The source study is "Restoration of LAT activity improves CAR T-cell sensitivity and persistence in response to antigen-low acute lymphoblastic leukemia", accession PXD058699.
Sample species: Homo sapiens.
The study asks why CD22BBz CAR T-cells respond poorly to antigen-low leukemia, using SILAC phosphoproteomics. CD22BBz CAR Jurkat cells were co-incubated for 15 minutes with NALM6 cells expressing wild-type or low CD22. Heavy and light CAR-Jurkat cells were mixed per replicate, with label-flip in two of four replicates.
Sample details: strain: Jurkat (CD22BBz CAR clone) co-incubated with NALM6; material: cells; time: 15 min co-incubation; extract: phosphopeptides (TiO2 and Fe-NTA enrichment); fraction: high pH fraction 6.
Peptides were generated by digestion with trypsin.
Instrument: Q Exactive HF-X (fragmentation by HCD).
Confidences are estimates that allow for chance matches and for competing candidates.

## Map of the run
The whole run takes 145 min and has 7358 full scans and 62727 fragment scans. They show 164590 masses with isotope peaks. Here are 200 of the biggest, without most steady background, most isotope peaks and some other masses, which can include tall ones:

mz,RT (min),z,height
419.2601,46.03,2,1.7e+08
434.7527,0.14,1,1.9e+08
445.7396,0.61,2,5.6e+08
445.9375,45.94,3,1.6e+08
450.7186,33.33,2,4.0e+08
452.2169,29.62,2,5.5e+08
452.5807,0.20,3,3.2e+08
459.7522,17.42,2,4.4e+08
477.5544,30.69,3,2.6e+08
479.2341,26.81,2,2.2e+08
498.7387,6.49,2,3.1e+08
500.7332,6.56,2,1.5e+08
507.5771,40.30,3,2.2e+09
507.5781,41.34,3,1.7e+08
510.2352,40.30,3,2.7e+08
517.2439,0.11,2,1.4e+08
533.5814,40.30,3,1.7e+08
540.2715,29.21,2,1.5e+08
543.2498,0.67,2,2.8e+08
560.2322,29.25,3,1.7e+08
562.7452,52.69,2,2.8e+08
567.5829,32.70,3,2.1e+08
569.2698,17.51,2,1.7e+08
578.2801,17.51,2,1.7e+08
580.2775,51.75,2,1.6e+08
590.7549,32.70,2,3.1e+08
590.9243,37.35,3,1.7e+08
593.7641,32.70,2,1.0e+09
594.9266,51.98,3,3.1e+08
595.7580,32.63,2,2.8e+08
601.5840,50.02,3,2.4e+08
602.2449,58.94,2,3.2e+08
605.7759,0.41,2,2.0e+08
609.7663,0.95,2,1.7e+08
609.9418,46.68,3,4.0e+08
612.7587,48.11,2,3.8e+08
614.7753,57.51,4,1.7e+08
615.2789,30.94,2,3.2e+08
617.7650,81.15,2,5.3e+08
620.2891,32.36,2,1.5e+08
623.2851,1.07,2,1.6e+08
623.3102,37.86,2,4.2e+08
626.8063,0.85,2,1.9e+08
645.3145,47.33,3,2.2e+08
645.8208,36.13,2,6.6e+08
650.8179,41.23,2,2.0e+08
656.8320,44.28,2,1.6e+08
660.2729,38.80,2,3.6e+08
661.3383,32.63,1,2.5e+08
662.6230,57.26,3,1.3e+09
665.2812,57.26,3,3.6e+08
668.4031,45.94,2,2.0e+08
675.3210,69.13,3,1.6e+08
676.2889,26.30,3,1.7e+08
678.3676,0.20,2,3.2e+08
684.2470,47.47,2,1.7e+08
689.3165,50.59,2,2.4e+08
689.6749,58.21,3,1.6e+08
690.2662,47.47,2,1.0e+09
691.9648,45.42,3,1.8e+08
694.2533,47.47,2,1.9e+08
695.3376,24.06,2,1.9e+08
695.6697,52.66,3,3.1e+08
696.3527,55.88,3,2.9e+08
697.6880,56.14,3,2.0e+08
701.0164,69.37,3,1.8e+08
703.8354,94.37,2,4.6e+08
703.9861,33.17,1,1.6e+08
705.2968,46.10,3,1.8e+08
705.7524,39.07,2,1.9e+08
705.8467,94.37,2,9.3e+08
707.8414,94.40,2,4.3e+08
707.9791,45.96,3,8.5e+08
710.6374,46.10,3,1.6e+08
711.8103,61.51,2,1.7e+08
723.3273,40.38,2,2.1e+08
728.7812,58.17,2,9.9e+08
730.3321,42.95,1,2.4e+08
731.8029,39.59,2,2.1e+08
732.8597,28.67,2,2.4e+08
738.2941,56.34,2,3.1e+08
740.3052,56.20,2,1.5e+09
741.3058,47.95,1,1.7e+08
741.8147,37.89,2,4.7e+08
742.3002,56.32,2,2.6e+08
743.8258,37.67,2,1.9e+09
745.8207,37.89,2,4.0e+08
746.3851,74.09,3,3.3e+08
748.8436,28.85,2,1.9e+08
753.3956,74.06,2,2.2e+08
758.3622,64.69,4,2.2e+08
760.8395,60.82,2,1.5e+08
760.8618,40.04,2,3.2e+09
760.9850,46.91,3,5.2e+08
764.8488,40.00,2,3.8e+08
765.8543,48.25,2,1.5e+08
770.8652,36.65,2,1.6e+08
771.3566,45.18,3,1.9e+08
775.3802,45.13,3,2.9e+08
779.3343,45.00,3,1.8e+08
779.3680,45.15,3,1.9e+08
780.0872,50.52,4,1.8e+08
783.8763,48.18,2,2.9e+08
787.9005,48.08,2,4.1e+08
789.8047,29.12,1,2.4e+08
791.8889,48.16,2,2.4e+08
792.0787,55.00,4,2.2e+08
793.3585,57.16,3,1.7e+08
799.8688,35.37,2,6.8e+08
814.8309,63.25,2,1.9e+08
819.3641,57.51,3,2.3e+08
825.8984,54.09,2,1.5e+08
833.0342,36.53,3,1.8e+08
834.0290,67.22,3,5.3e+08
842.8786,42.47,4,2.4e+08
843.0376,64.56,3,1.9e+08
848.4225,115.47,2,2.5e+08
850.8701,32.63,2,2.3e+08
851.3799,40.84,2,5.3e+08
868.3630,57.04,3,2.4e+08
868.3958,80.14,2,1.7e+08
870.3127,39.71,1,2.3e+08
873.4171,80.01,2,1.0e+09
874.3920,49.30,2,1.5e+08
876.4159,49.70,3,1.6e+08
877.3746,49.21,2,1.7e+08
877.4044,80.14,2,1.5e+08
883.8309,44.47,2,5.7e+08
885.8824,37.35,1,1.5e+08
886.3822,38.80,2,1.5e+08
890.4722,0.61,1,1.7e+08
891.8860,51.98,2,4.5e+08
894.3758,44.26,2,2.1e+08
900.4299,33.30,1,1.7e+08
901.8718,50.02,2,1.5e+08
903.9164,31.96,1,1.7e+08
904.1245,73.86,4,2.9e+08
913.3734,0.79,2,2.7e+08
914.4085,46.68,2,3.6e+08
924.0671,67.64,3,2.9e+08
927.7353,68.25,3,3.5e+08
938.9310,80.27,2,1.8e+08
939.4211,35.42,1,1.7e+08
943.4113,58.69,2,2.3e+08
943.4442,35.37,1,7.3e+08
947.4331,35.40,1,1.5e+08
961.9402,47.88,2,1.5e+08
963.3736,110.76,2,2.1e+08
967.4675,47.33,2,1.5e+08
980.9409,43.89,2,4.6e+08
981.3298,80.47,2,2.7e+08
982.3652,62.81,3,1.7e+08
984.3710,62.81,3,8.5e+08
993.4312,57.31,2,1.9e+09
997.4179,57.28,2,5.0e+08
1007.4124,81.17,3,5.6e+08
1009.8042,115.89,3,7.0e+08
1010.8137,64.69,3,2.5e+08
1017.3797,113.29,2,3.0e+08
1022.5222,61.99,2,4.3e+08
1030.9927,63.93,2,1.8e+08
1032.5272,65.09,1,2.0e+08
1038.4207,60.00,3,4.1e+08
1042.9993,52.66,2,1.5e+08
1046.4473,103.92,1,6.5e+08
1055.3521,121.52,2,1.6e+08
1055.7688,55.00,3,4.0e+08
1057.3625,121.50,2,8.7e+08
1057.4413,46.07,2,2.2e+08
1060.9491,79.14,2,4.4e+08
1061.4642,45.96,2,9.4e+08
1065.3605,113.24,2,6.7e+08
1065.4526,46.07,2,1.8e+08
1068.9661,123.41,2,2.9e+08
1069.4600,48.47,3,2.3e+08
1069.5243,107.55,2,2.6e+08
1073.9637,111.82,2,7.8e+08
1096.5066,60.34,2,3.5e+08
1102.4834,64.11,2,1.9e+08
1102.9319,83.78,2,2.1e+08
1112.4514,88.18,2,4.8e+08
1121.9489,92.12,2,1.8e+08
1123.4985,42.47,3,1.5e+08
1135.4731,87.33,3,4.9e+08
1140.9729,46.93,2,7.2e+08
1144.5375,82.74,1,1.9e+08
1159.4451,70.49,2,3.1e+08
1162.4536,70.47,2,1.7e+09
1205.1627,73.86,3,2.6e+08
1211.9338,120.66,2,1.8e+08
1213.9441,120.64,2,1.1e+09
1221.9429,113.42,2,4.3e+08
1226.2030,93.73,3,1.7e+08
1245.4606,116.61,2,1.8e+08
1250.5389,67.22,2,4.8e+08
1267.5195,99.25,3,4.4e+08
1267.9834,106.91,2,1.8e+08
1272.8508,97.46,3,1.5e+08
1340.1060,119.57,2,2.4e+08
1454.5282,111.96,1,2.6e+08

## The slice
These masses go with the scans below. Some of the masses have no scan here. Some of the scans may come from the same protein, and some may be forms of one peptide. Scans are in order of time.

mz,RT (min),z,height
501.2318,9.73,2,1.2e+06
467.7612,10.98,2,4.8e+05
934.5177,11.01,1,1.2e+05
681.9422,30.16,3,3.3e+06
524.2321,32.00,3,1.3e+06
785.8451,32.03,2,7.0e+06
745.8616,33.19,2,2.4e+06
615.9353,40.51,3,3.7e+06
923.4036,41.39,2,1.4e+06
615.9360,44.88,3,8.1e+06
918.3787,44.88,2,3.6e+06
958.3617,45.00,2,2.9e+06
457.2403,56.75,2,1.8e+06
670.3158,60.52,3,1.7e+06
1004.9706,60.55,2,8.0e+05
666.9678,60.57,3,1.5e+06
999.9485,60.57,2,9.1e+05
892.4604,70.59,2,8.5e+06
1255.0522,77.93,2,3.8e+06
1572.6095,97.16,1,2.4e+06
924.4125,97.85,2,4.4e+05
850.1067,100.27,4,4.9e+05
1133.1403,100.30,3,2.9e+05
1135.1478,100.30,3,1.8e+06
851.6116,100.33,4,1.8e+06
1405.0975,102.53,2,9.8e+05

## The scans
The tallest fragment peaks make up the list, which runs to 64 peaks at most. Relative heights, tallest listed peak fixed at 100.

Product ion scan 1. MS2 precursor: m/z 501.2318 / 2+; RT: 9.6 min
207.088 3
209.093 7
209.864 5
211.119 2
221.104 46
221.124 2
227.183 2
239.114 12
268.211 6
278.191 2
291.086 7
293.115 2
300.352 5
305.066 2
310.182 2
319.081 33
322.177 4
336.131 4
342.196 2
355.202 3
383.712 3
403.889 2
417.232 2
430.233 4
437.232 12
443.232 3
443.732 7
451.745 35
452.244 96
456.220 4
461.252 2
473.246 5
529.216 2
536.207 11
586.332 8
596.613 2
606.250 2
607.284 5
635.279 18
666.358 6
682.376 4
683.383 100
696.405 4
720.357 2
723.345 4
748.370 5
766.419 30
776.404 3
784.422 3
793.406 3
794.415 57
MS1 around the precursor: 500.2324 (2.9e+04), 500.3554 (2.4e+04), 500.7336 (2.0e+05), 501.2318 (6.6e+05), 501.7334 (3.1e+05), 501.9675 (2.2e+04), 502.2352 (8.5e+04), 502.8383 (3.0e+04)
What it could be: {"HT(+79.97)PLYER(+6.02)": "99%"}
Marked peaks: b2-H3PO4 (221.10), a2 (291.09), internal YE (293.12), y2 (310.18), b2 (319.08), y5 2+ (342.20), y6-H3PO4 2+ (383.71), precursor-H3PO4 2+ (452.24), y3-NH3 (456.22), y3 (473.25), b4 (529.22), y4 (586.33), y5-NH3 (666.36), y5 (683.38), b6-H3PO4 (723.35), y6-H3PO4 (766.42)

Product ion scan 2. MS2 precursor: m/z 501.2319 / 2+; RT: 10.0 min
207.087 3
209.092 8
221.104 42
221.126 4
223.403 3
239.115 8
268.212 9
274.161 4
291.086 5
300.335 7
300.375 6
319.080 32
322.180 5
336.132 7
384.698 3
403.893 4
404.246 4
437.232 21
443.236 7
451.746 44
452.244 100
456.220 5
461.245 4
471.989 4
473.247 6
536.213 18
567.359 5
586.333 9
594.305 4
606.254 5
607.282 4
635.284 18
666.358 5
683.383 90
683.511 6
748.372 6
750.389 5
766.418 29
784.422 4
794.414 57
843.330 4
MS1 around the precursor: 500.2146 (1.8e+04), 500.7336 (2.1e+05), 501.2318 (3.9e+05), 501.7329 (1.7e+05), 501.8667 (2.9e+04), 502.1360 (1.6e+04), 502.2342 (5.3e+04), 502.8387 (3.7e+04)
Same precursor as scan 1 and at about the same time. Recurring here: that scan's b2, y3, y4 and y5.
What it could be: {"HT(+79.97)PLYER(+6.02)": "99%"}
Marked peaks: b2-H3PO4 (221.10), a2 (291.09), b2 (319.08), precursor-H3PO4 2+ (452.24), y3-NH3 (456.22), y3 (473.25), y4 (586.33), b5-H3PO4 (594.31), y5-NH3 (666.36), y5 (683.38), y6-H3PO4 (766.42)

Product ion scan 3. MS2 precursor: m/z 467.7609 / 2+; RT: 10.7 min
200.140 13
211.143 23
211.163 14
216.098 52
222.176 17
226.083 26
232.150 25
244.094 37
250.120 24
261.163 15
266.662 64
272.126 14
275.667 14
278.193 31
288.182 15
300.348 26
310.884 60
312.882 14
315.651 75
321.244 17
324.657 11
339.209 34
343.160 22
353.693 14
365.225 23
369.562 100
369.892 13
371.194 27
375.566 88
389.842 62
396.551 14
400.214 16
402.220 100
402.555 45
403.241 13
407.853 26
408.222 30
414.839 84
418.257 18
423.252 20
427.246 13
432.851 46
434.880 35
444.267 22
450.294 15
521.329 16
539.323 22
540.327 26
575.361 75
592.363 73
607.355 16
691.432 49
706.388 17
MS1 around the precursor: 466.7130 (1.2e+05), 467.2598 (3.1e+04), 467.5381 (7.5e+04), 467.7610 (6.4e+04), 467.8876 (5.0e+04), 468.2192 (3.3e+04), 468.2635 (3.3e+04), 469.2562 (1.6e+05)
What it could be: {"NEVAAEVAK(+4.03)": "99%"}
Marked peaks: a2 (216.10), y2 (222.18), b2-H2O (226.08), b2 (244.09), y5 2+ (261.16), internal AAE (272.13), y3 (321.24), b3 (343.16), internal EVAA (371.19), y5 (521.33), y6 (592.36), y7 (691.43)

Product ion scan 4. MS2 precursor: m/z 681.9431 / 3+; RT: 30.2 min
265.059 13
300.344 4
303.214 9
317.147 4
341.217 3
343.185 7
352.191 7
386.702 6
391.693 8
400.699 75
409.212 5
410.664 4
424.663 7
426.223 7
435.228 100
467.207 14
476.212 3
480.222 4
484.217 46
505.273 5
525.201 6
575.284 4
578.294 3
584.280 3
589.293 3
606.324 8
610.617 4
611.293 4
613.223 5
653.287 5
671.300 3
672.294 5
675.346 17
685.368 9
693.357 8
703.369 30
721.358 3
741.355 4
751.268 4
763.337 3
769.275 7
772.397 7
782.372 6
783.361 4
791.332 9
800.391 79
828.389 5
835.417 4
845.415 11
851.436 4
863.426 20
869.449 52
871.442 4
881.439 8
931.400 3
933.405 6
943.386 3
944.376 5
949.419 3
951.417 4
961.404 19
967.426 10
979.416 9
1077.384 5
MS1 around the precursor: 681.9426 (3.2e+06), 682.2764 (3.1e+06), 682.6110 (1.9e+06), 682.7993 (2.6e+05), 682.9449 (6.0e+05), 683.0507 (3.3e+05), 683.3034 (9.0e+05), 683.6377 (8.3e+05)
What it could be: {"TS(+79.97)SKESS(+79.97)PIPS(+79.97)PTSDRK": "30%", "TSS(+79.97)KESS(+79.97)PIPS(+79.97)PTSDRK": "20%", "T(+79.97)SSKESS(+79.97)PIPS(+79.97)PTSDRK": "20%", "TS(+79.97)SKES(+79.97)SPIPS(+79.97)PTSDRK": "10%", "anything else": "20%"}
Marked peaks, assuming the first: internal S(+79.97)P (265.06), y2 (303.21), y6-H2O 2+ (343.19), y6 2+ (352.19), y7-H3PO4 2+ (386.70), y8-H3PO4 2+ (435.23), y8 2+ (484.22), y4 (505.27), y10 2+ (589.29), y5 (606.32), b5 (613.22), y6-H2O (685.37), y6 (703.37), b7-H3PO4 (769.28), y7-H3PO4 (772.40), y8-H3PO4 (869.45), y8-H2O (949.42), y8 (967.43), b9-H3PO4 (979.42), b9 (1077.38)

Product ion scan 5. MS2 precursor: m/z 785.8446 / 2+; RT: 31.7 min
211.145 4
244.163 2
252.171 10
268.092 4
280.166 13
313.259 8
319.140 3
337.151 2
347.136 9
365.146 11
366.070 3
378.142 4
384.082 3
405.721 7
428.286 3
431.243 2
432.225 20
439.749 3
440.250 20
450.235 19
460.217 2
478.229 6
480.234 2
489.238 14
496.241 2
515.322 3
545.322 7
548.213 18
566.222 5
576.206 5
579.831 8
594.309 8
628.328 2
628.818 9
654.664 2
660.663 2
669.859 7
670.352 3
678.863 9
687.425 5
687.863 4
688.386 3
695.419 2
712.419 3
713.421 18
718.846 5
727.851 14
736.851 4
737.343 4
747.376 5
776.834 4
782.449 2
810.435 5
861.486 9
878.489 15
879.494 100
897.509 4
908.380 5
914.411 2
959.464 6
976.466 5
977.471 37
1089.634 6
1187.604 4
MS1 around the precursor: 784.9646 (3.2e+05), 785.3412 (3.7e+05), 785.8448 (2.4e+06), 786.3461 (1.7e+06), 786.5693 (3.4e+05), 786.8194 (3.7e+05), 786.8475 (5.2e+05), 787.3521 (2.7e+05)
What it could be: {"ESS(+79.97)PIPS(+79.97)PTSDR(+6.02)K(+4.03)": "95%"}
Marked peaks: internal PI (211.15), y2 (313.26), b3-H2O (366.07), internal S(+79.97)PI (378.14), b3 (384.08), y3 (428.29), y8-H3PO4 2+ (440.25), y8-H2O 2+ (480.23), y8 2+ (489.24), b5-H3PO4 (496.24), y4 (515.32), y10-H3PO4 2+ (545.32), b5-H2O (576.21), y10 2+ (594.31), y11-H3PO4 2+ (628.82), y6 (713.42), precursor-H3PO4 2+ (736.85), precursor-H2O 2+ (776.83), y7-H3PO4 (782.45), y8-H3PO4 (879.49), y8-H2O (959.46), y8 (977.47), y10-H3PO4 (1089.63), y10 (1187.60)

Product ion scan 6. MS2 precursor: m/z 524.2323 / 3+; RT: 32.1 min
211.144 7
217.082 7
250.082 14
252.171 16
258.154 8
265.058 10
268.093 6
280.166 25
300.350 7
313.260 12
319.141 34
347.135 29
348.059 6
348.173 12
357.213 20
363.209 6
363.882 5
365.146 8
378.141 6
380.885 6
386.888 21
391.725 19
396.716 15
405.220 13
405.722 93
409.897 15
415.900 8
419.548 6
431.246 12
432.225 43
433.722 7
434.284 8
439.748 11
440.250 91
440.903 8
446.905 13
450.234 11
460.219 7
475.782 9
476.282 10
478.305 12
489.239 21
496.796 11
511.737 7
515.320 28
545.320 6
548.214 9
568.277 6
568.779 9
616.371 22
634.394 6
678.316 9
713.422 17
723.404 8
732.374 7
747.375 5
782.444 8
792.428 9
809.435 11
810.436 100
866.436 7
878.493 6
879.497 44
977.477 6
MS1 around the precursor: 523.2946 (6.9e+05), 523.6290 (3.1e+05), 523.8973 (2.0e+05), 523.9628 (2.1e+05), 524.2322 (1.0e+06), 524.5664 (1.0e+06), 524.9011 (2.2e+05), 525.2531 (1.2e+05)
Same neutral mass as scan 5, in a different charge state and at about the same time. The peaks in common include that scan's y2, y4, y6, y8 and y8 2+.
What it could be: {"ESS(+79.97)PIPS(+79.97)PTSDR(+6.02)K(+4.03)": "90%", "ES(+79.97)SPIPS(+79.97)PTSDR(+6.02)K(+4.03)": "5%"}
Marked peaks, assuming the first: b2 (217.08), y2 (313.26), y6 2+ (357.21), internal S(+79.97)PI (378.14), y7-H3PO4 2+ (391.73), y8-H3PO4 2+ (440.25), y8 2+ (489.24), y9-H3PO4 2+ (496.80), y4 (515.32), y10-H3PO4 2+ (545.32), y5 (616.37), y6 (713.42), y7-H3PO4 (782.44), y8-H3PO4 (879.50), y8 (977.48)

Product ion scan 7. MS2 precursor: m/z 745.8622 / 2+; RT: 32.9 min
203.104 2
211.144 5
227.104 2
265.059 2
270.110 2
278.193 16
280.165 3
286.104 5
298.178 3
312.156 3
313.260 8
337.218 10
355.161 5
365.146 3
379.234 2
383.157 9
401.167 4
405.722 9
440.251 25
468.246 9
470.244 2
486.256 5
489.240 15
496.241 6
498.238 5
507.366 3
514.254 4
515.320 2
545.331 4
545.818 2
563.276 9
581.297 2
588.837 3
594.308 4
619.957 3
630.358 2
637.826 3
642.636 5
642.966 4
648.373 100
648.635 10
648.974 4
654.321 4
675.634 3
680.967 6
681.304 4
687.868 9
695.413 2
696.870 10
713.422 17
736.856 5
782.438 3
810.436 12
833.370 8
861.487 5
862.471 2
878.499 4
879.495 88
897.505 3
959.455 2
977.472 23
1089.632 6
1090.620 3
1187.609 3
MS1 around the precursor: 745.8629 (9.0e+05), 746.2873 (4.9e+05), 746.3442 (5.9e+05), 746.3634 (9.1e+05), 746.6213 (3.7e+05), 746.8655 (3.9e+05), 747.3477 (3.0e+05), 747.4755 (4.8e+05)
Against scan 5, this peptide measures about 79.96 Da lighter. The peaks in common include scan 5's y2, y4, y6, y8, y8 2+, y10 and y10 2+.
What it could be: {"ESSPIPS(+79.97)PTSDR(+6.02)K(+4.03)": "99%"}
Marked peaks: internal PI (211.14), internal PS(+79.97) (265.06), internal SPI-H2O (280.17), b3-H2O (286.10), internal SPI (298.18), y2 (313.26), b4-H2O (383.16), b4 (401.17), y8-H3PO4 2+ (440.25), a5 (486.26), y8 2+ (489.24), b5-H2O (496.24), b5 (514.25), y4 (515.32), y11-H3PO4 2+ (588.84), y10 2+ (594.31), y11 2+ (637.83), y6-H2O (695.41), precursor-H3PO4 2+ (696.87), y6 (713.42), precursor-H2O 2+ (736.86), y7-H3PO4 (782.44), y8-H3PO4 (879.50), y8-H2O (959.46), y8 (977.47), y10-H3PO4 (1089.63), y10 (1187.61)

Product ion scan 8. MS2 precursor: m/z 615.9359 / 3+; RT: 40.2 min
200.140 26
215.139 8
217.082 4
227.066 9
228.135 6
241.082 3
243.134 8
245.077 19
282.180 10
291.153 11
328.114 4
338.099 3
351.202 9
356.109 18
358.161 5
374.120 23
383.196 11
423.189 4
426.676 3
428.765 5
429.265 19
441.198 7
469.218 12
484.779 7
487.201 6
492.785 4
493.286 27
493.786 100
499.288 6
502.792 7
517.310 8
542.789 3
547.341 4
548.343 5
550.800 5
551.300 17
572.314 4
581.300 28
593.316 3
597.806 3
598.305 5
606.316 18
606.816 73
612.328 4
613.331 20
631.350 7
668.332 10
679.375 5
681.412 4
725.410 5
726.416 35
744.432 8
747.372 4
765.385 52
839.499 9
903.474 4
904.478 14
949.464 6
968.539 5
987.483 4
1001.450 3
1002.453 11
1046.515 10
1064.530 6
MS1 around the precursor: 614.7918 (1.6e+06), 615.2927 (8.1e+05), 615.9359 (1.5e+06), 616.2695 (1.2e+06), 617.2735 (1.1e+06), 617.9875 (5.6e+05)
What it could be: {"TS(+79.97)SK(+4.03)ESS(+79.97)PIPSPTSDR(+6.02)": "20%", "TSSK(+4.03)ES(+79.97)S(+79.97)PIPSPTSDR(+6.02)": "15%", "TSS(+79.97)K(+4.03)ESS(+79.97)PIPSPTSDR(+6.02)": "15%", "T(+79.97)SSK(+4.03)ESS(+79.97)PIPSPTSDR(+6.02)": "10%", "anything else": "40%"}
Marked peaks, assuming the first: y5 2+ (291.15), y3 (383.20), y5 (581.30), y6 (668.33), y7-H2O (747.37), y7 (765.39)

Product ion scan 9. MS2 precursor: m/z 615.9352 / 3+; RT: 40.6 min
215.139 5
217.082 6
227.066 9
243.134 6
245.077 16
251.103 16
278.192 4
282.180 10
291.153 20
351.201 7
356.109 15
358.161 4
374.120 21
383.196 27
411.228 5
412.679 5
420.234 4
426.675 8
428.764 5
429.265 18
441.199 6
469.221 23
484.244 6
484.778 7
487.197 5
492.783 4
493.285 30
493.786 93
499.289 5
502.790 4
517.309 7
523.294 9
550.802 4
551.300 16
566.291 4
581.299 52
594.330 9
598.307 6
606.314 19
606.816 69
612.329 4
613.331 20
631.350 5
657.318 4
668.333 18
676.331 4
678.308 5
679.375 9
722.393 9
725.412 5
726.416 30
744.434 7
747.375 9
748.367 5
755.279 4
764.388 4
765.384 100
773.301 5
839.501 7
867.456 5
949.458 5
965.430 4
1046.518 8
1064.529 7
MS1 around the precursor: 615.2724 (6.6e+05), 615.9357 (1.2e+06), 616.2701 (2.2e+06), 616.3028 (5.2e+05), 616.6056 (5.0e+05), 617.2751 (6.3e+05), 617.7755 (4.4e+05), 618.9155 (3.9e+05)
What it could be: {"TS(+79.97)SK(+4.03)ESS(+79.97)PIPSPTSDR(+6.02)": "35%", "TSS(+79.97)K(+4.03)ESS(+79.97)PIPSPTSDR(+6.02)": "30%", "T(+79.97)SSK(+4.03)ESS(+79.97)PIPSPTSDR(+6.02)": "20%", "TSSK(+4.03)ES(+79.97)S(+79.97)PIPSPTSDR(+6.02)": "10%"}
Marked peaks, assuming the first: y5 2+ (291.15), y3 (383.20), y4 (484.24), y11-H3PO4 2+ (566.29), y5 (581.30), y6 (668.33), y7-H2O (747.38), y7 (765.38), b7-H3PO4 (773.30)

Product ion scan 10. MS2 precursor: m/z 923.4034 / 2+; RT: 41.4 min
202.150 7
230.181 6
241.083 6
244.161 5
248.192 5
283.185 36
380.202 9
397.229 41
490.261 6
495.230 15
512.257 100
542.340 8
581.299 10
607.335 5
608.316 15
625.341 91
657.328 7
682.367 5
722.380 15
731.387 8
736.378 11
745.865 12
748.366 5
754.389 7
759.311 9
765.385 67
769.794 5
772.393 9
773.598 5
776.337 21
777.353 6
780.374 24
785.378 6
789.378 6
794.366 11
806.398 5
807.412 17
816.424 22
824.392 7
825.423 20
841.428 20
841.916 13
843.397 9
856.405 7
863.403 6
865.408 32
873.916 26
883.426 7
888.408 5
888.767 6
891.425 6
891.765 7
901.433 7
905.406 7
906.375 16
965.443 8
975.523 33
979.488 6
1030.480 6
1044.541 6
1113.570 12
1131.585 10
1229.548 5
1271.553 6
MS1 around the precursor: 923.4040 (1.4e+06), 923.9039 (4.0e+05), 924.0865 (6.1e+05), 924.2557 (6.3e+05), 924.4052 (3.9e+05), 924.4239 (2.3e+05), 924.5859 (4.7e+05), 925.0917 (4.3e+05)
What it could be: {"TSS(+79.97)K(+4.03)ESS(+79.97)PIPSPTSDR(+6.02)": "25%", "T(+79.97)SSK(+4.03)ESS(+79.97)PIPSPTSDR(+6.02)": "25%", "TSS(+79.97)K(+4.03)ES(+79.97)SPIPSPTSDR(+6.02)": "10%", "TS(+79.97)SK(+4.03)ESS(+79.97)PIPSPTSDR(+6.02)": "10%", "anything else": "30%"}
Marked peaks, assuming the first: y5 (581.30), y13 2+ (745.87), y7-NH3 (748.37), y7 (765.39), y14-H3PO4 2+ (780.37), y9 (975.52), y10-H3PO4 (1044.54), y11-H3PO4 (1131.59), y11 (1229.55)

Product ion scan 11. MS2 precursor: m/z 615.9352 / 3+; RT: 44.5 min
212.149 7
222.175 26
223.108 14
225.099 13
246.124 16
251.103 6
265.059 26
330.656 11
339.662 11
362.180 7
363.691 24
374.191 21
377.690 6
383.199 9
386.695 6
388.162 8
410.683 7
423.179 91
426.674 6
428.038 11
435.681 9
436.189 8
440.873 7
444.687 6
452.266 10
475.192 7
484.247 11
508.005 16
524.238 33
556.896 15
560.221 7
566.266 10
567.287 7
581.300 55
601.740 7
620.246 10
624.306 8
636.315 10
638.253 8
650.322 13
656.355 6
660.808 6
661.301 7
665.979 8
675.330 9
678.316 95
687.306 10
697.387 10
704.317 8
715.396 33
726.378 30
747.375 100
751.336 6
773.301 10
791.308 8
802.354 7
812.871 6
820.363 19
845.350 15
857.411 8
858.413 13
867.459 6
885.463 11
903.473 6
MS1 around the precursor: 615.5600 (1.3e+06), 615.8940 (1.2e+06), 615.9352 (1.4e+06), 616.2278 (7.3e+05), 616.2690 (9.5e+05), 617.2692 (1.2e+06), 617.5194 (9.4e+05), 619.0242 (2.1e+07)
What it could be: {"TSSK(+4.03)ESS(+79.97)PIPS(+79.97)PTSDR(+6.02)": "55%", "TS(+79.97)SK(+4.03)ESSPIPS(+79.97)PTSDR(+6.02)": "15%", "TSS(+79.97)K(+4.03)ESSPIPS(+79.97)PTSDR(+6.02)": "10%", "T(+79.97)SSK(+4.03)ESSPIPS(+79.97)PTSDR(+6.02)": "10%"}
Marked peaks, assuming the first: y7-H3PO4 2+ (374.19), y3 (383.20), y7 2+ (423.18), b8-H2O 2+ (435.68), b8 2+ (444.69), y4 (484.25), y5 (581.30), y6-H3PO4 (650.32), y7-H3PO4 (747.38), b7-H2O (773.30), b7 (791.31), y14-H2O 2+ (820.36), y7 (845.35), b9-H3PO4 (903.47)

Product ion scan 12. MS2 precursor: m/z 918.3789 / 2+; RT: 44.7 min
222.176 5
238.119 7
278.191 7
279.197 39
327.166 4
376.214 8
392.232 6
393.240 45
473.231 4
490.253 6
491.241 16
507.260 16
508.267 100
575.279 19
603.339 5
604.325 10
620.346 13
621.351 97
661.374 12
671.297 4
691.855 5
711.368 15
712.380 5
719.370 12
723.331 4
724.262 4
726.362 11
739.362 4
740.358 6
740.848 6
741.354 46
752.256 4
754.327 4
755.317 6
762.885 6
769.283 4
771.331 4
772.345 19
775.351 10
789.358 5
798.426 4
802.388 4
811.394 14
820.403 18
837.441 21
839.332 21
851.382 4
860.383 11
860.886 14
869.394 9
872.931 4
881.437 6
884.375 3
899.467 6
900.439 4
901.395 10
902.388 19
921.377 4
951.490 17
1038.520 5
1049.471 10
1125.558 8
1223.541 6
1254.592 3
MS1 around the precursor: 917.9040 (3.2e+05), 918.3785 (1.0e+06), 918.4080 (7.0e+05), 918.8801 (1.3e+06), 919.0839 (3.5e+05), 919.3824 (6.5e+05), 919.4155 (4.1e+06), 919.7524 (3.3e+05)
What it could be: {"TSS(+79.97)KESSPIPS(+79.97)PTSDR": "70%", "T(+79.97)SSKESSPIPS(+79.97)PTSDR": "25%"}
Marked peaks, assuming the first: y5 (575.28), y13-H3PO4 2+ (691.86), y6-H2O (724.26), y13 2+ (740.85), y7-H3PO4 (741.35), b7-H2O (769.28), y14-H3PO4 2+ (775.35), y7 (839.33), precursor-H3PO4 2+ (869.39), y9-H3PO4 (951.49), y10-H3PO4 (1038.52), y9 (1049.47), y11-H3PO4 (1125.56), y11 (1223.54), y12-H3PO4 (1254.59)

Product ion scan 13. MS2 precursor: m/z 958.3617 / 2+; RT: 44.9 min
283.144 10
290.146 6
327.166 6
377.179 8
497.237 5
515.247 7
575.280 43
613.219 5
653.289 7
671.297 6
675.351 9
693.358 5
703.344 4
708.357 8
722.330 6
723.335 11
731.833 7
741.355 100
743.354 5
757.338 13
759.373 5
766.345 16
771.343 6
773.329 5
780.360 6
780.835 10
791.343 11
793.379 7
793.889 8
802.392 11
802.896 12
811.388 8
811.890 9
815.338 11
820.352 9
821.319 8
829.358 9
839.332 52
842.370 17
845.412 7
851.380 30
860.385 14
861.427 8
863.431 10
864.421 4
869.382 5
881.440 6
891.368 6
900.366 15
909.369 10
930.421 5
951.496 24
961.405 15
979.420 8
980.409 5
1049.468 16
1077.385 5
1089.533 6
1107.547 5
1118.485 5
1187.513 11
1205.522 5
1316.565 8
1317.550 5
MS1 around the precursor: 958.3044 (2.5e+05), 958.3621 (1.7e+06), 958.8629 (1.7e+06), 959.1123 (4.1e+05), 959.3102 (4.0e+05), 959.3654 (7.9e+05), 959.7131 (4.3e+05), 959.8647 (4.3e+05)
What it could be: {"TSS(+79.97)KESS(+79.97)PIPS(+79.97)PTSDR": "70%", "TSS(+79.97)KES(+79.97)SPIPS(+79.97)PTSDR": "10%", "TS(+79.97)SKESS(+79.97)PIPS(+79.97)PTSDR": "5%", "T(+79.97)SSKESS(+79.97)PIPS(+79.97)PTSDR": "5%"}
Marked peaks, assuming the first: y2 (290.15), y3 (377.18), b5-H3PO4 (515.25), y5 (575.28), b5 (613.22), y13-H3PO4 2+ (731.83), y7-H3PO4 (741.36), y14-H3PO4 2+ (815.34), y7-H2O (821.32), y7 (839.33), precursor-H3PO4 2+ (909.37), y9-H3PO4 (951.50), b9-H3PO4 (979.42), y9 (1049.47), b9 (1077.39), y10-H3PO4 (1118.49), y11-H3PO4 (1205.52)

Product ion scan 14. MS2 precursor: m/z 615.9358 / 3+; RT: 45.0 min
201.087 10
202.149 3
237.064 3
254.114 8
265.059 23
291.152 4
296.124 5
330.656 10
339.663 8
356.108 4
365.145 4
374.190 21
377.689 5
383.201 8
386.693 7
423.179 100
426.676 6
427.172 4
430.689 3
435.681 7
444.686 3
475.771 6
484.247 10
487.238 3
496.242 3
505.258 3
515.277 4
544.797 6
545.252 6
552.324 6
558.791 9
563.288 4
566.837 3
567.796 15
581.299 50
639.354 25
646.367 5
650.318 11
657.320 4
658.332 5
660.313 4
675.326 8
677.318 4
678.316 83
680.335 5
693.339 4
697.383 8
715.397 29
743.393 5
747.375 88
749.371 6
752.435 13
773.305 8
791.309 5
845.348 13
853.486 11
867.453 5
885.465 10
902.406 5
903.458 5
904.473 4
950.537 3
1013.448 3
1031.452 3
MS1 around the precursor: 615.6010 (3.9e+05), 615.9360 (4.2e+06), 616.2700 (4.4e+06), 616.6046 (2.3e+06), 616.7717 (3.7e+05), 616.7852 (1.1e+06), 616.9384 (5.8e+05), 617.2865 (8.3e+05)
What it could be: {"TS(+79.97)SK(+4.03)ESSPIPS(+79.97)PTSDR(+6.02)": "20%", "T(+79.97)SSK(+4.03)ESSPIPS(+79.97)PTSDR(+6.02)": "20%", "TSSK(+4.03)ESS(+79.97)PIPS(+79.97)PTSDR(+6.02)": "20%", "TSS(+79.97)K(+4.03)ESSPIPS(+79.97)PTSDR(+6.02)": "15%", "anything else": "25%"}
Marked peaks, assuming the first: internal PS(+79.97)-CO (237.06), internal PS(+79.97) (265.06), y5 2+ (291.15), y7-H3PO4 2+ (374.19), y3 (383.20), y7 2+ (423.18), b8-H2O 2+ (435.68), b8 2+ (444.69), y4 (484.25), y5-H2O (563.29), y5 (581.30), y6-H3PO4 (650.32), b7-H3PO4 (693.34), y7-H3PO4 (747.38), b7-H2O (773.31), b7 (791.31), y7 (845.35)

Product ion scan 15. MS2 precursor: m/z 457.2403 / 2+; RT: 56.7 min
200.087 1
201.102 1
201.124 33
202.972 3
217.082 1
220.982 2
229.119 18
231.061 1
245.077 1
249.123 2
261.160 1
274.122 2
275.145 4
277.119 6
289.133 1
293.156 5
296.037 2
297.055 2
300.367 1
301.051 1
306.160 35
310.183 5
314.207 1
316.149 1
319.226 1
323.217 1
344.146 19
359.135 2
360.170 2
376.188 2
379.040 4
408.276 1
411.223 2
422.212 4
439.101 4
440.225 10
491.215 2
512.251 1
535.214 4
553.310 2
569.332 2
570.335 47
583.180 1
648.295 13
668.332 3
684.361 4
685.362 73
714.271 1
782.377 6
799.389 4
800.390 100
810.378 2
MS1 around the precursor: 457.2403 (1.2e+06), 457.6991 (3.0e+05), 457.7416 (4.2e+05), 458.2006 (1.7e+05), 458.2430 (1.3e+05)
What it could be: {"IDDIFER(+6.02)": "98%"}
Marked peaks: a2 (201.12), b2 (229.12), internal DD (231.06), internal FE-CO (249.12), internal IF (261.16), internal FE (277.12), y2-NH3 (293.16), y2 (310.18), a3 (316.15), b3 (344.15), internal DIF (376.19), y3-NH3 (440.23), internal DDIF (491.22), y4-NH3 (553.31), y4 (570.34), y5-NH3 (668.33), y5 (685.36), y6-H2O (782.38), y6 (800.39)

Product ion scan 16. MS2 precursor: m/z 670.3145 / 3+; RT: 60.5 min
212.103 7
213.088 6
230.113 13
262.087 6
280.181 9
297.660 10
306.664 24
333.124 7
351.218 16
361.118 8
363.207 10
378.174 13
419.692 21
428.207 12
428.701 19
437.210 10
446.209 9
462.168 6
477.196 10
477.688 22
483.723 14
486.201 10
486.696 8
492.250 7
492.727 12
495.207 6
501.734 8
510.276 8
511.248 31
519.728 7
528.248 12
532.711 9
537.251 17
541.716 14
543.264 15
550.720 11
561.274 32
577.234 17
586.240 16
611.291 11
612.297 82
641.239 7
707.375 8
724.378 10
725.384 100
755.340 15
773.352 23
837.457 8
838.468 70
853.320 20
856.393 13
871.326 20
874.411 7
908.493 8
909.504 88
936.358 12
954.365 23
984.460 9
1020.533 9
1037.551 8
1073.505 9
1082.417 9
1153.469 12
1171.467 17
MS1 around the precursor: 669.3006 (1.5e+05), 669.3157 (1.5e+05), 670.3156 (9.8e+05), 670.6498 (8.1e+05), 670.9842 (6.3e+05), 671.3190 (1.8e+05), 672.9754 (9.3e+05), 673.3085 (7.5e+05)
What it could be: {"EAR(+6.02)ES(+79.97)PDTQALLTC(+57.02)AEK(+4.03)": "99%"}
Marked peaks: internal TQ-H2O (212.10), internal PD (213.09), internal TQ (230.11), internal TC(+57.02) (262.09), y2 (280.18), internal TC(+57.02)A (333.12), y3 (351.22), internal C(+57.02)AE (361.12), b3 (363.21), internal LTC(+57.02)A (446.21), internal TC(+57.02)AE (462.17), b8-H2O 2+ (477.69), b8 2+ (486.70), b4 (492.25), b9-H3PO4 2+ (501.73), y9-H2O 2+ (510.28), y4 (511.25), b10-H3PO4 2+ (537.25), b9-H2O 2+ (541.72), b9 2+ (550.72), b5-H3PO4 (561.27), b10-H2O 2+ (577.23), b10 2+ (586.24), y5 (612.30), b5-H2O (641.24), y6-H2O (707.38), y6 (725.38), b7-H3PO4 (773.35), y7 (838.47), b7-H2O (853.32), b15-H2O 2+ (856.39), b7 (871.33), b8-H3PO4 (874.41), y8 (909.50), b8-H2O (954.37), y9-NH3 (1020.53), y9 (1037.55), b10-H3PO4 (1073.51), b9-H2O (1082.42), b10-H2O (1153.47), b10 (1171.47)

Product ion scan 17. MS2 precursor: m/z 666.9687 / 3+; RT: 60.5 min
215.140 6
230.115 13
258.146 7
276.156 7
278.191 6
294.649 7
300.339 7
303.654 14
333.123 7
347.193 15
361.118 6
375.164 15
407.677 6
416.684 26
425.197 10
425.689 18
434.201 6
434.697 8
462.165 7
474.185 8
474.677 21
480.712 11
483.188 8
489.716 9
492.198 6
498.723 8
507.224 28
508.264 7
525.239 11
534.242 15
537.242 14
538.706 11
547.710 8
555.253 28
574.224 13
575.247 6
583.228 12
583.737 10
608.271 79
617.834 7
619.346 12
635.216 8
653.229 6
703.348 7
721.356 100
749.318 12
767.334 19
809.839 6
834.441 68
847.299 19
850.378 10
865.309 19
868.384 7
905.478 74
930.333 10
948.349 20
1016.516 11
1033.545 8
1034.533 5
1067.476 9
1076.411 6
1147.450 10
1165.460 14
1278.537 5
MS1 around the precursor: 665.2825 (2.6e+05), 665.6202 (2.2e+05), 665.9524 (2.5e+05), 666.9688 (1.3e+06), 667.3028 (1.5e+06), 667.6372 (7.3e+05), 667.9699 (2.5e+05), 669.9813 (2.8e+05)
What it could be: {"EARES(+79.97)PDTQALLTC(+57.02)AEK": "99%"}
Marked peaks: internal LT (215.14), internal TQ (230.12), y2-H2O (258.15), y2 (276.16), internal TC(+57.02)A (333.12), y3 (347.19), internal C(+57.02)AE (361.12), b8-H3PO4 2+ (434.70), internal TC(+57.02)AE (462.17), b8-H2O 2+ (474.68), b9-H3PO4 2+ (498.72), y4 (507.22), y9-H2O 2+ (508.26), b10-H3PO4 2+ (534.24), b9-H2O 2+ (538.71), b9 2+ (547.71), b5-H3PO4 (555.25), b10-H2O 2+ (574.22), b10 2+ (583.23), y5 (608.27), b5-H2O (635.22), b5 (653.23), y6-H2O (703.35), y6 (721.36), b7-H3PO4 (767.33), y7 (834.44), b7-H2O (847.30), b7 (865.31), b8-H3PO4 (868.38), y8 (905.48), b8-H2O (948.35), y9-NH3 (1016.52), y9 (1033.55), b10-H3PO4 (1067.48), b9-H2O (1076.41), b10-H2O (1147.45), b10 (1165.46), b11 (1278.54)

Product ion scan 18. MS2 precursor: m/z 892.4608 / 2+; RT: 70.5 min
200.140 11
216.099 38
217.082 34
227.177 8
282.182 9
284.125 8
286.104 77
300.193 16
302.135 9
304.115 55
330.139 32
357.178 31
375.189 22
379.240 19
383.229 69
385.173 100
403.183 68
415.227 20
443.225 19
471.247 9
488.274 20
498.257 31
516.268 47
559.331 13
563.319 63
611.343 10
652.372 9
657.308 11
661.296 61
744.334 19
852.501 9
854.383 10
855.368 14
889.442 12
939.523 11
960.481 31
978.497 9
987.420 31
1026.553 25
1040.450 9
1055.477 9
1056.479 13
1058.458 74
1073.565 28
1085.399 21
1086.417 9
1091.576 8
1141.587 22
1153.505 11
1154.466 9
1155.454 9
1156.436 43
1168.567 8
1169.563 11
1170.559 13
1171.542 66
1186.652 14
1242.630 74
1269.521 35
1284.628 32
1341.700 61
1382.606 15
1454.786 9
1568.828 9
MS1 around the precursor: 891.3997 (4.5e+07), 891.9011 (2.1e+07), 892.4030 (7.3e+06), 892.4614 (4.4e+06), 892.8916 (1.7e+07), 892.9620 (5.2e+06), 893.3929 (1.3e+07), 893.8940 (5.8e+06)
What it could be: {"SQNIVTDSSSLSAEAIR(+6.02)": "99%"}
Marked peaks: b2 (216.10), b3 (330.14), b4 (443.23), y6 (652.37), y8 (852.50), y9 (939.52), y10 (1026.55), y11 (1141.59), y12 (1242.63), y13 (1341.70), y14 (1454.79), y15 (1568.83)

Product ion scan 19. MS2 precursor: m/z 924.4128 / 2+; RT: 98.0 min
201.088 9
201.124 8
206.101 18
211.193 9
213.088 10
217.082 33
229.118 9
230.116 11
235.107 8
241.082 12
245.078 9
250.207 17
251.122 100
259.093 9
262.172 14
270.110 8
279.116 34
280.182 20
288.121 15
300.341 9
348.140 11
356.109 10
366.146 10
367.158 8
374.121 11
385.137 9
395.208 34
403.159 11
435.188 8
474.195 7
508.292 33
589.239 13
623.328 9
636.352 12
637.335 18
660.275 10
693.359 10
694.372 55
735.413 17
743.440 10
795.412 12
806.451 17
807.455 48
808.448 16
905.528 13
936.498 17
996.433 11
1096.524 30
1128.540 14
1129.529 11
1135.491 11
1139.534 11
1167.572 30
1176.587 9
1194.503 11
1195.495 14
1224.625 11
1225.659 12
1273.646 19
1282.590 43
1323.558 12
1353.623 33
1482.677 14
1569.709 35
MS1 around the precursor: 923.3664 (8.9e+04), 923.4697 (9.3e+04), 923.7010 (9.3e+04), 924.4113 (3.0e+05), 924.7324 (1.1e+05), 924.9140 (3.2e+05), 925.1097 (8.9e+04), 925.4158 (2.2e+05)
What it could be: {"MFSEADAC(+57.02)ELWIDEK(+4.03)": "99%"}
Marked peaks: internal EA (201.09), internal ID-CO (201.12), internal SE (217.08), internal ID (229.12), internal FS (235.11), internal DE (245.08), a2 (251.12), y2-H2O (262.17), internal SEA-H2O (270.11), b2 (279.12), y2 (280.18), internal SEA (288.12), b3-H2O (348.14), b3 (366.15), y3 (395.21), internal FSEA (435.19), y4 (508.29), y5 (694.37), y6 (807.46), y7 (936.50), y8 (1096.52), y9 (1167.57), y10 (1282.59), y11 (1353.62), y12 (1482.68), y13 (1569.71)

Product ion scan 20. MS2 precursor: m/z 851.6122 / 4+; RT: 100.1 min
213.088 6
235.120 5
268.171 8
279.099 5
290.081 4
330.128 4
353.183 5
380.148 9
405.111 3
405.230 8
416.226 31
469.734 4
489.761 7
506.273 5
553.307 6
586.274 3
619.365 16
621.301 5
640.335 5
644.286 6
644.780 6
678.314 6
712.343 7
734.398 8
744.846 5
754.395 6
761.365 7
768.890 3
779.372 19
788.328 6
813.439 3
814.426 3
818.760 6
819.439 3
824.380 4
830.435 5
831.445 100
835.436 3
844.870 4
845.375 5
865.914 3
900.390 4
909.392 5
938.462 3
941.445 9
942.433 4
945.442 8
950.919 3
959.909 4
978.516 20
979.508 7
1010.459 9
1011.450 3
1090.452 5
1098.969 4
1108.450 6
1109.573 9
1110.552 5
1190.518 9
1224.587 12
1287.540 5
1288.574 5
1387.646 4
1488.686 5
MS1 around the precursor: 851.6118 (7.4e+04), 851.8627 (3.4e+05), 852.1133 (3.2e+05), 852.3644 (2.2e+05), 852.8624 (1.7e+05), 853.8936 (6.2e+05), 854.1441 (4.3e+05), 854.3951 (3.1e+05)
What it could be: {"ASDPHLGTPS(+79.97)PEDC(+57.02)ELETYDMFPDTIHSR(+6.02)": "98%"}
Marked peaks: internal DP (213.09), internal PH (235.12), y2 (268.17), internal YD (279.10), internal C(+57.02)E (290.08), internal TYD (380.15), internal EDC(+57.02) (405.11), y3 (405.23), y7 2+ (416.23), y8 2+ (489.76), internal PHLGT (506.27), b12-H3PO4 2+ (586.27), y5 (619.37), b6 (621.30), b7 (678.31), y6 (734.40), y12 2+ (744.85), b8-H2O (761.37), b8 (779.37), b15-H3PO4 2+ (788.33), y7-H2O (813.44), y7-NH3 (814.43), y7 (831.45), b16-H3PO4 2+ (844.87), b16-H3PO4 2+ isotope (845.38), y14 2+ (865.91), y22 3+ (909.39), b10-H3PO4 (945.44), b18-H3PO4 2+ (959.91), y8 (978.52), y16 2+ (1010.46), b20-H3PO4 2+ (1098.97), y10 (1224.59), y11 (1387.65), y12 (1488.69)

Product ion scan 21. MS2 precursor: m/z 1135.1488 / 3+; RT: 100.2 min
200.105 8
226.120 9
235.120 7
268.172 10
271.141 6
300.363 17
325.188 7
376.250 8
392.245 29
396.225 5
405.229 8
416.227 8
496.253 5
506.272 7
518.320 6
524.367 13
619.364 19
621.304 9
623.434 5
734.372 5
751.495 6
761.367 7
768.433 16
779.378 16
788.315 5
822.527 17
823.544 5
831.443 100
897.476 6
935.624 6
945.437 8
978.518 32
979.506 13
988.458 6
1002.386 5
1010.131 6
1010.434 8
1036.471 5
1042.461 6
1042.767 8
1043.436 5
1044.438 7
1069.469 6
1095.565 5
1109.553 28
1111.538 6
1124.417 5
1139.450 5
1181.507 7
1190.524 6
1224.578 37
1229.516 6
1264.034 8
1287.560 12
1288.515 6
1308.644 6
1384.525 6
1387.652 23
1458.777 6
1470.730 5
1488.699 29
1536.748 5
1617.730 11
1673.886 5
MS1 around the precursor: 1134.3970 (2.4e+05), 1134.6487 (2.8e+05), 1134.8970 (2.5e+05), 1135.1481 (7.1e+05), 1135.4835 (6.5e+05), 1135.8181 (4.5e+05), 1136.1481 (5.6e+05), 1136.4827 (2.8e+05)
Same neutral mass as scan 20, at another charge and at about the same time. The peaks in common include scan 20's y3, y5, y7, y7 2+, y8, y10, y11 and y12.
What it could be: {"ASDPHLGTPS(+79.97)PEDC(+57.02)ELETYDMFPDTIHSR(+6.02)": "95%"}
Marked peaks: internal PH (235.12), y2 (268.17), y3 (405.23), y7 2+ (416.23), internal PHLGT (506.27), y4 (518.32), y5 (619.36), b6 (621.30), b8-H2O (761.37), b8 (779.38), b15-H3PO4 2+ (788.32), y7 (831.44), b10-H3PO4 (945.44), y8 (978.52), y16 2+ (1010.43), b10 (1043.44), b10 isotope (1044.44), y9 (1109.55), y10 (1224.58), y21-H3PO4 2+ (1264.03), b13 (1384.53), y11 (1387.65), y12 (1488.70), y13 (1617.73)

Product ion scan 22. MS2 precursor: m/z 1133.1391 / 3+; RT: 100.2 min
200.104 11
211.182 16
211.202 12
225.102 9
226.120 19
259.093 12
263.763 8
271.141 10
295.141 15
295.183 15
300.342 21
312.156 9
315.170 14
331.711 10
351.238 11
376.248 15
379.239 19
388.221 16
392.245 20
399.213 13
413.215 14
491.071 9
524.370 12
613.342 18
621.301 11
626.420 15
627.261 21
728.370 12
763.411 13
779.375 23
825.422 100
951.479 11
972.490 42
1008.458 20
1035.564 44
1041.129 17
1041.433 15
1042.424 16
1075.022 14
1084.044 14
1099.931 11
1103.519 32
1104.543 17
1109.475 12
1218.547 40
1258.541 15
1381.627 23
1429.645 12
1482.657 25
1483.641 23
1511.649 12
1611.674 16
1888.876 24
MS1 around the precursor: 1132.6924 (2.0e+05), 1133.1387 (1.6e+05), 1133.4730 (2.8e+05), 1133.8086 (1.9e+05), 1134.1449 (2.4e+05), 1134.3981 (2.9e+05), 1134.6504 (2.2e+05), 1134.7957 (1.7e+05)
Relative to scan 20, the neutral mass is about 6.02 Da lighter. Shared peaks include scan 20's b6 and b8. Shifted by that mass, divided by the ion's charge: scan 20's y3 to 399.21, y5 to 613.34, y6 to 728.37, y7 to 825.42, y7 2+ to 413.22.
What it could be: {"ASDPHLGTPS(+79.97)PEDC(+57.02)ELETYDMFPDTIHSR": "80%", "ASDPHLGT(+79.97)PSPEDC(+57.02)ELETYDMFPDTIHSR": "5%"}
Marked peaks, assuming the first: y3 (399.21), y7 2+ (413.22), y5 (613.34), b6 (621.30), y6 (728.37), b8 (779.38), y7 (825.42), y8 (972.49), b19-H3PO4 2+ (1041.43), y9 (1103.52), y10 (1218.55), y11 (1381.63), y12 (1482.66), y27-NH3 2+ (1611.67)

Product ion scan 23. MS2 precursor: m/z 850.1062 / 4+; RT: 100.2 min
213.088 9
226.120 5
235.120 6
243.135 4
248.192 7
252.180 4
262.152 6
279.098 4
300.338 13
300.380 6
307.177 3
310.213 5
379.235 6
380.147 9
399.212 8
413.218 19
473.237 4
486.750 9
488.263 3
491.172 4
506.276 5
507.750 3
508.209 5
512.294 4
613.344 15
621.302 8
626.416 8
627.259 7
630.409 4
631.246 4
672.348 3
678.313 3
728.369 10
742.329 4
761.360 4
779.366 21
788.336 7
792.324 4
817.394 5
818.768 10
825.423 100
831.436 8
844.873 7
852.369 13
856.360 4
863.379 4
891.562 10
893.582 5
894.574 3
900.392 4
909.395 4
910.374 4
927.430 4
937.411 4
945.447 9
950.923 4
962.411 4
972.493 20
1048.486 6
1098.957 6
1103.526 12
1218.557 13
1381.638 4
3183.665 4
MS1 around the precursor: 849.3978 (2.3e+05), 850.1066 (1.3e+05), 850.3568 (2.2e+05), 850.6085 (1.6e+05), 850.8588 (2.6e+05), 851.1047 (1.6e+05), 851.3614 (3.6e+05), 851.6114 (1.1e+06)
Against scan 20, this peptide measures about 6.02 Da lighter. The peaks in common include scan 20's b6, b7 and b8. Moved by the same mass: scan 20's y2 to 262.15, y3 to 399.21, y5 to 613.34, y6 to 728.37, y7 to 825.42.
What it could be: {"ASDPHLGTPS(+79.97)PEDC(+57.02)ELETYDMFPDTIHSR": "98%"}
Marked peaks: internal DP (213.09), internal PH (235.12), internal EL (243.14), y2 (262.15), internal YD (279.10), y5 2+ (307.18), internal TYD (380.15), y3 (399.21), y7 2+ (413.22), y8 2+ (486.75), internal PHLGT (506.28), b5 (508.21), y4 (512.29), y5 (613.34), b6 (621.30), b7 (678.31), y6 (728.37), b8-H2O (761.36), b8 (779.37), b15-H3PO4 2+ (788.34), y7 (825.42), b16-H3PO4 2+ (844.87), b17-H3PO4 2+ (909.40), y15 2+ (927.43), b10-H3PO4 (945.45), y8 (972.49), b20-H3PO4 2+ (1098.96), y9 (1103.53), y10 (1218.56), y11 (1381.64)

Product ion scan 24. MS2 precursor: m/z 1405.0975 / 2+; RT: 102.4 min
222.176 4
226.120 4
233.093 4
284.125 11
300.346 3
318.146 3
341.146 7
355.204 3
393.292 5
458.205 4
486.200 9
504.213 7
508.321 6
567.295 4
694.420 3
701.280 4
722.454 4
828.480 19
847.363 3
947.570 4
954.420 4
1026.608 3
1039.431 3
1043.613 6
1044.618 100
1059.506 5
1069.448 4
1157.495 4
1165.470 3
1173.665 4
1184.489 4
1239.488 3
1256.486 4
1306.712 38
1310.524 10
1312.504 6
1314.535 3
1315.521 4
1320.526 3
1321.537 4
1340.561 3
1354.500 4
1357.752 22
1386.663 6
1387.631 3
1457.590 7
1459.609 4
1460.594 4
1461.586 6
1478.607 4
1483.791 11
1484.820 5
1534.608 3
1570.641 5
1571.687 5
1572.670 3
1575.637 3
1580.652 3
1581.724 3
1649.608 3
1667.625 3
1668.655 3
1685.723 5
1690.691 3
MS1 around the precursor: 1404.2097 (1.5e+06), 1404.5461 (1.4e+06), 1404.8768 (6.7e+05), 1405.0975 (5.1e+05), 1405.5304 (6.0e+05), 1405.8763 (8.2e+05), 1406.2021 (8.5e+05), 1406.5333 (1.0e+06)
What it could be: {"VDENENC(+57.02)S(+79.97)SLGS(+79.97)PSEPPQTLDLVR(+6.02)": "45%", "VDENENC(+57.02)SS(+79.97)LGS(+79.97)PSEPPQTLDLVR(+6.02)": "45%"}
Marked peaks, assuming the first: y3 (393.29), y4 (508.32), b6 (701.28), y6 (722.45), y8 (947.57), y9-H2O (1026.61), y9 (1044.62), y10 (1173.67), y12 (1357.75), y14-H3PO4 (1483.79)

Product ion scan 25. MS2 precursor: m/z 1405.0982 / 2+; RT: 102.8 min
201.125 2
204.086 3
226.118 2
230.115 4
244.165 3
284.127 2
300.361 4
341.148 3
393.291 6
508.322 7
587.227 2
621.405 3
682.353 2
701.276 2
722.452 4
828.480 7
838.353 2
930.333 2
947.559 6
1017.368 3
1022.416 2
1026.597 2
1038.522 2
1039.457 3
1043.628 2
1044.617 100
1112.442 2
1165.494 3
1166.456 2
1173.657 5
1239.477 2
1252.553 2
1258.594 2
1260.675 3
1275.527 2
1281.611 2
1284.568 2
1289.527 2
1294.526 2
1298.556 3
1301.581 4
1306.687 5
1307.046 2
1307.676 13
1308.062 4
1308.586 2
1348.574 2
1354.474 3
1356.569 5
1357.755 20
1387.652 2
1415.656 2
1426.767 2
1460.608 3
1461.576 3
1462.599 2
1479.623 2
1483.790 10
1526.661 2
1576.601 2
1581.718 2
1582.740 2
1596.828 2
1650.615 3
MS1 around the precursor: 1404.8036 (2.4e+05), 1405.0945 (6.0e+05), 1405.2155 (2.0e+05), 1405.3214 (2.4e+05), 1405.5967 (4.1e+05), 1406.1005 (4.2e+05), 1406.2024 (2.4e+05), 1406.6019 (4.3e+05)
What it could be: {"VDENENC(+57.02)S(+79.97)SLGS(+79.97)PSEPPQTLDLVR(+6.02)": "60%", "VDENENC(+57.02)SS(+79.97)LGS(+79.97)PSEPPQTLDLVR(+6.02)": "40%"}
Marked peaks, assuming the first: internal SL (201.13), internal PQ (226.12), internal QT (230.12), y3 (393.29), y4 (508.32), b5 (587.23), y5 (621.41), b6 (701.28), y6 (722.45), b8-H3PO4 (930.33), y8 (947.56), b9-H3PO4 (1017.37), y9-H2O (1026.60), y9 (1044.62), y10 (1173.66), y11 (1260.68), y22-NH3 2+ (1289.53), b12-H3PO4 (1354.47), y12 (1357.76), y13-H3PO4 (1426.77), y14-H3PO4 (1483.79)

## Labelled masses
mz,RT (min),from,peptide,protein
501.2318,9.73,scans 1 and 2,HT(+79.97)PLYER(+6.02),FAM120A (or a close relative)
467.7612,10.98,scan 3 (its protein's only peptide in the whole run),NEVAAEVAK(+4.03),MARS1 (rests on one peptide)
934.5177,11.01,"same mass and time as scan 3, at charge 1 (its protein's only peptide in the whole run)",NEVAAEVAK(+4.03),MARS1 (rests on one peptide)
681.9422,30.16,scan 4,TS(+79.97)SKESS(+79.97)PIPS(+79.97)PTSDRK (only a guess),"SPTBN1, if the peptide is right"
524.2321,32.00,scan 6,ESS(+79.97)PIPS(+79.97)PTSDR(+6.02)K(+4.03) (site uncertain),SPTBN1
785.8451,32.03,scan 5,ESS(+79.97)PIPS(+79.97)PTSDR(+6.02)K(+4.03),SPTBN1
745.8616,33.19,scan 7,ESSPIPS(+79.97)PTSDR(+6.02)K(+4.03),SPTBN1
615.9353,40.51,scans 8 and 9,TS(+79.97)SK(+4.03)ESS(+79.97)PIPSPTSDR(+6.02) (site uncertain),SPTBN1
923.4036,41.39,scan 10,TSS(+79.97)K(+4.03)ESS(+79.97)PIPSPTSDR(+6.02) (only a guess),"SPTBN1, if the peptide is right"
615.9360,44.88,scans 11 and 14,TSSK(+4.03)ESS(+79.97)PIPS(+79.97)PTSDR(+6.02) (site uncertain),SPTBN1
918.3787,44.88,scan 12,TSS(+79.97)KESSPIPS(+79.97)PTSDR (site uncertain),SPTBN1
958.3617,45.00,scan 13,TSS(+79.97)KESS(+79.97)PIPS(+79.97)PTSDR (site uncertain),SPTBN1
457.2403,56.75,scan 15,IDDIFER(+6.02),SPTBN1
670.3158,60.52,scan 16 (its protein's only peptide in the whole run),EAR(+6.02)ES(+79.97)PDTQALLTC(+57.02)AEK(+4.03),TMEM44 (rests on one peptide)
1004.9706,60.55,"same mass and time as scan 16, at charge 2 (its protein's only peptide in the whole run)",EAR(+6.02)ES(+79.97)PDTQALLTC(+57.02)AEK(+4.03),TMEM44 (rests on one peptide)
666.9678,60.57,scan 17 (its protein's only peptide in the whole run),EARES(+79.97)PDTQALLTC(+57.02)AEK,TMEM44 (rests on one peptide)
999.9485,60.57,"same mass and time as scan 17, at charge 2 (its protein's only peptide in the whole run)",EARES(+79.97)PDTQALLTC(+57.02)AEK,TMEM44 (rests on one peptide)
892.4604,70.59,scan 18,SQNIVTDSSSLSAEAIR(+6.02),SPTBN1
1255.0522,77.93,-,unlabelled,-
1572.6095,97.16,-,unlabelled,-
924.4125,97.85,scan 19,MFSEADAC(+57.02)ELWIDEK(+4.03),SPTBN1
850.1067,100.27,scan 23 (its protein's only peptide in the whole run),ASDPHLGTPS(+79.97)PEDC(+57.02)ELETYDMFPDTIHSR,MAP4K2 (rests on one peptide)
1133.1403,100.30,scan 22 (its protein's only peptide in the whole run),ASDPHLGTPS(+79.97)PEDC(+57.02)ELETYDMFPDTIHSR (site uncertain),MAP4K2 (rests on one peptide)
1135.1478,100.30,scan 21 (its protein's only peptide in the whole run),ASDPHLGTPS(+79.97)PEDC(+57.02)ELETYDMFPDTIHSR(+6.02),MAP4K2 (rests on one peptide)
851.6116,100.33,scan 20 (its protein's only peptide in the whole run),ASDPHLGTPS(+79.97)PEDC(+57.02)ELETYDMFPDTIHSR(+6.02),MAP4K2 (rests on one peptide)
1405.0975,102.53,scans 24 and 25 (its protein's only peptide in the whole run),VDENENC(+57.02)S(+79.97)SLGS(+79.97)PSEPPQTLDLVR(+6.02) (site uncertain),RPRD1A (rests on one peptide)

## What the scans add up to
- Scans 5, 6, 7, 9, 11, 12, 13, 15, 18 and 19: 5 peptides of Spectrin beta chain, non-erythrocytic 1 (SPTBN1, Q01082). These scans cover residues 854-868, 1541-1564 and 2159-2175 of its 2364 residues. Scans 4, 8, 10 and 14 may belong here too.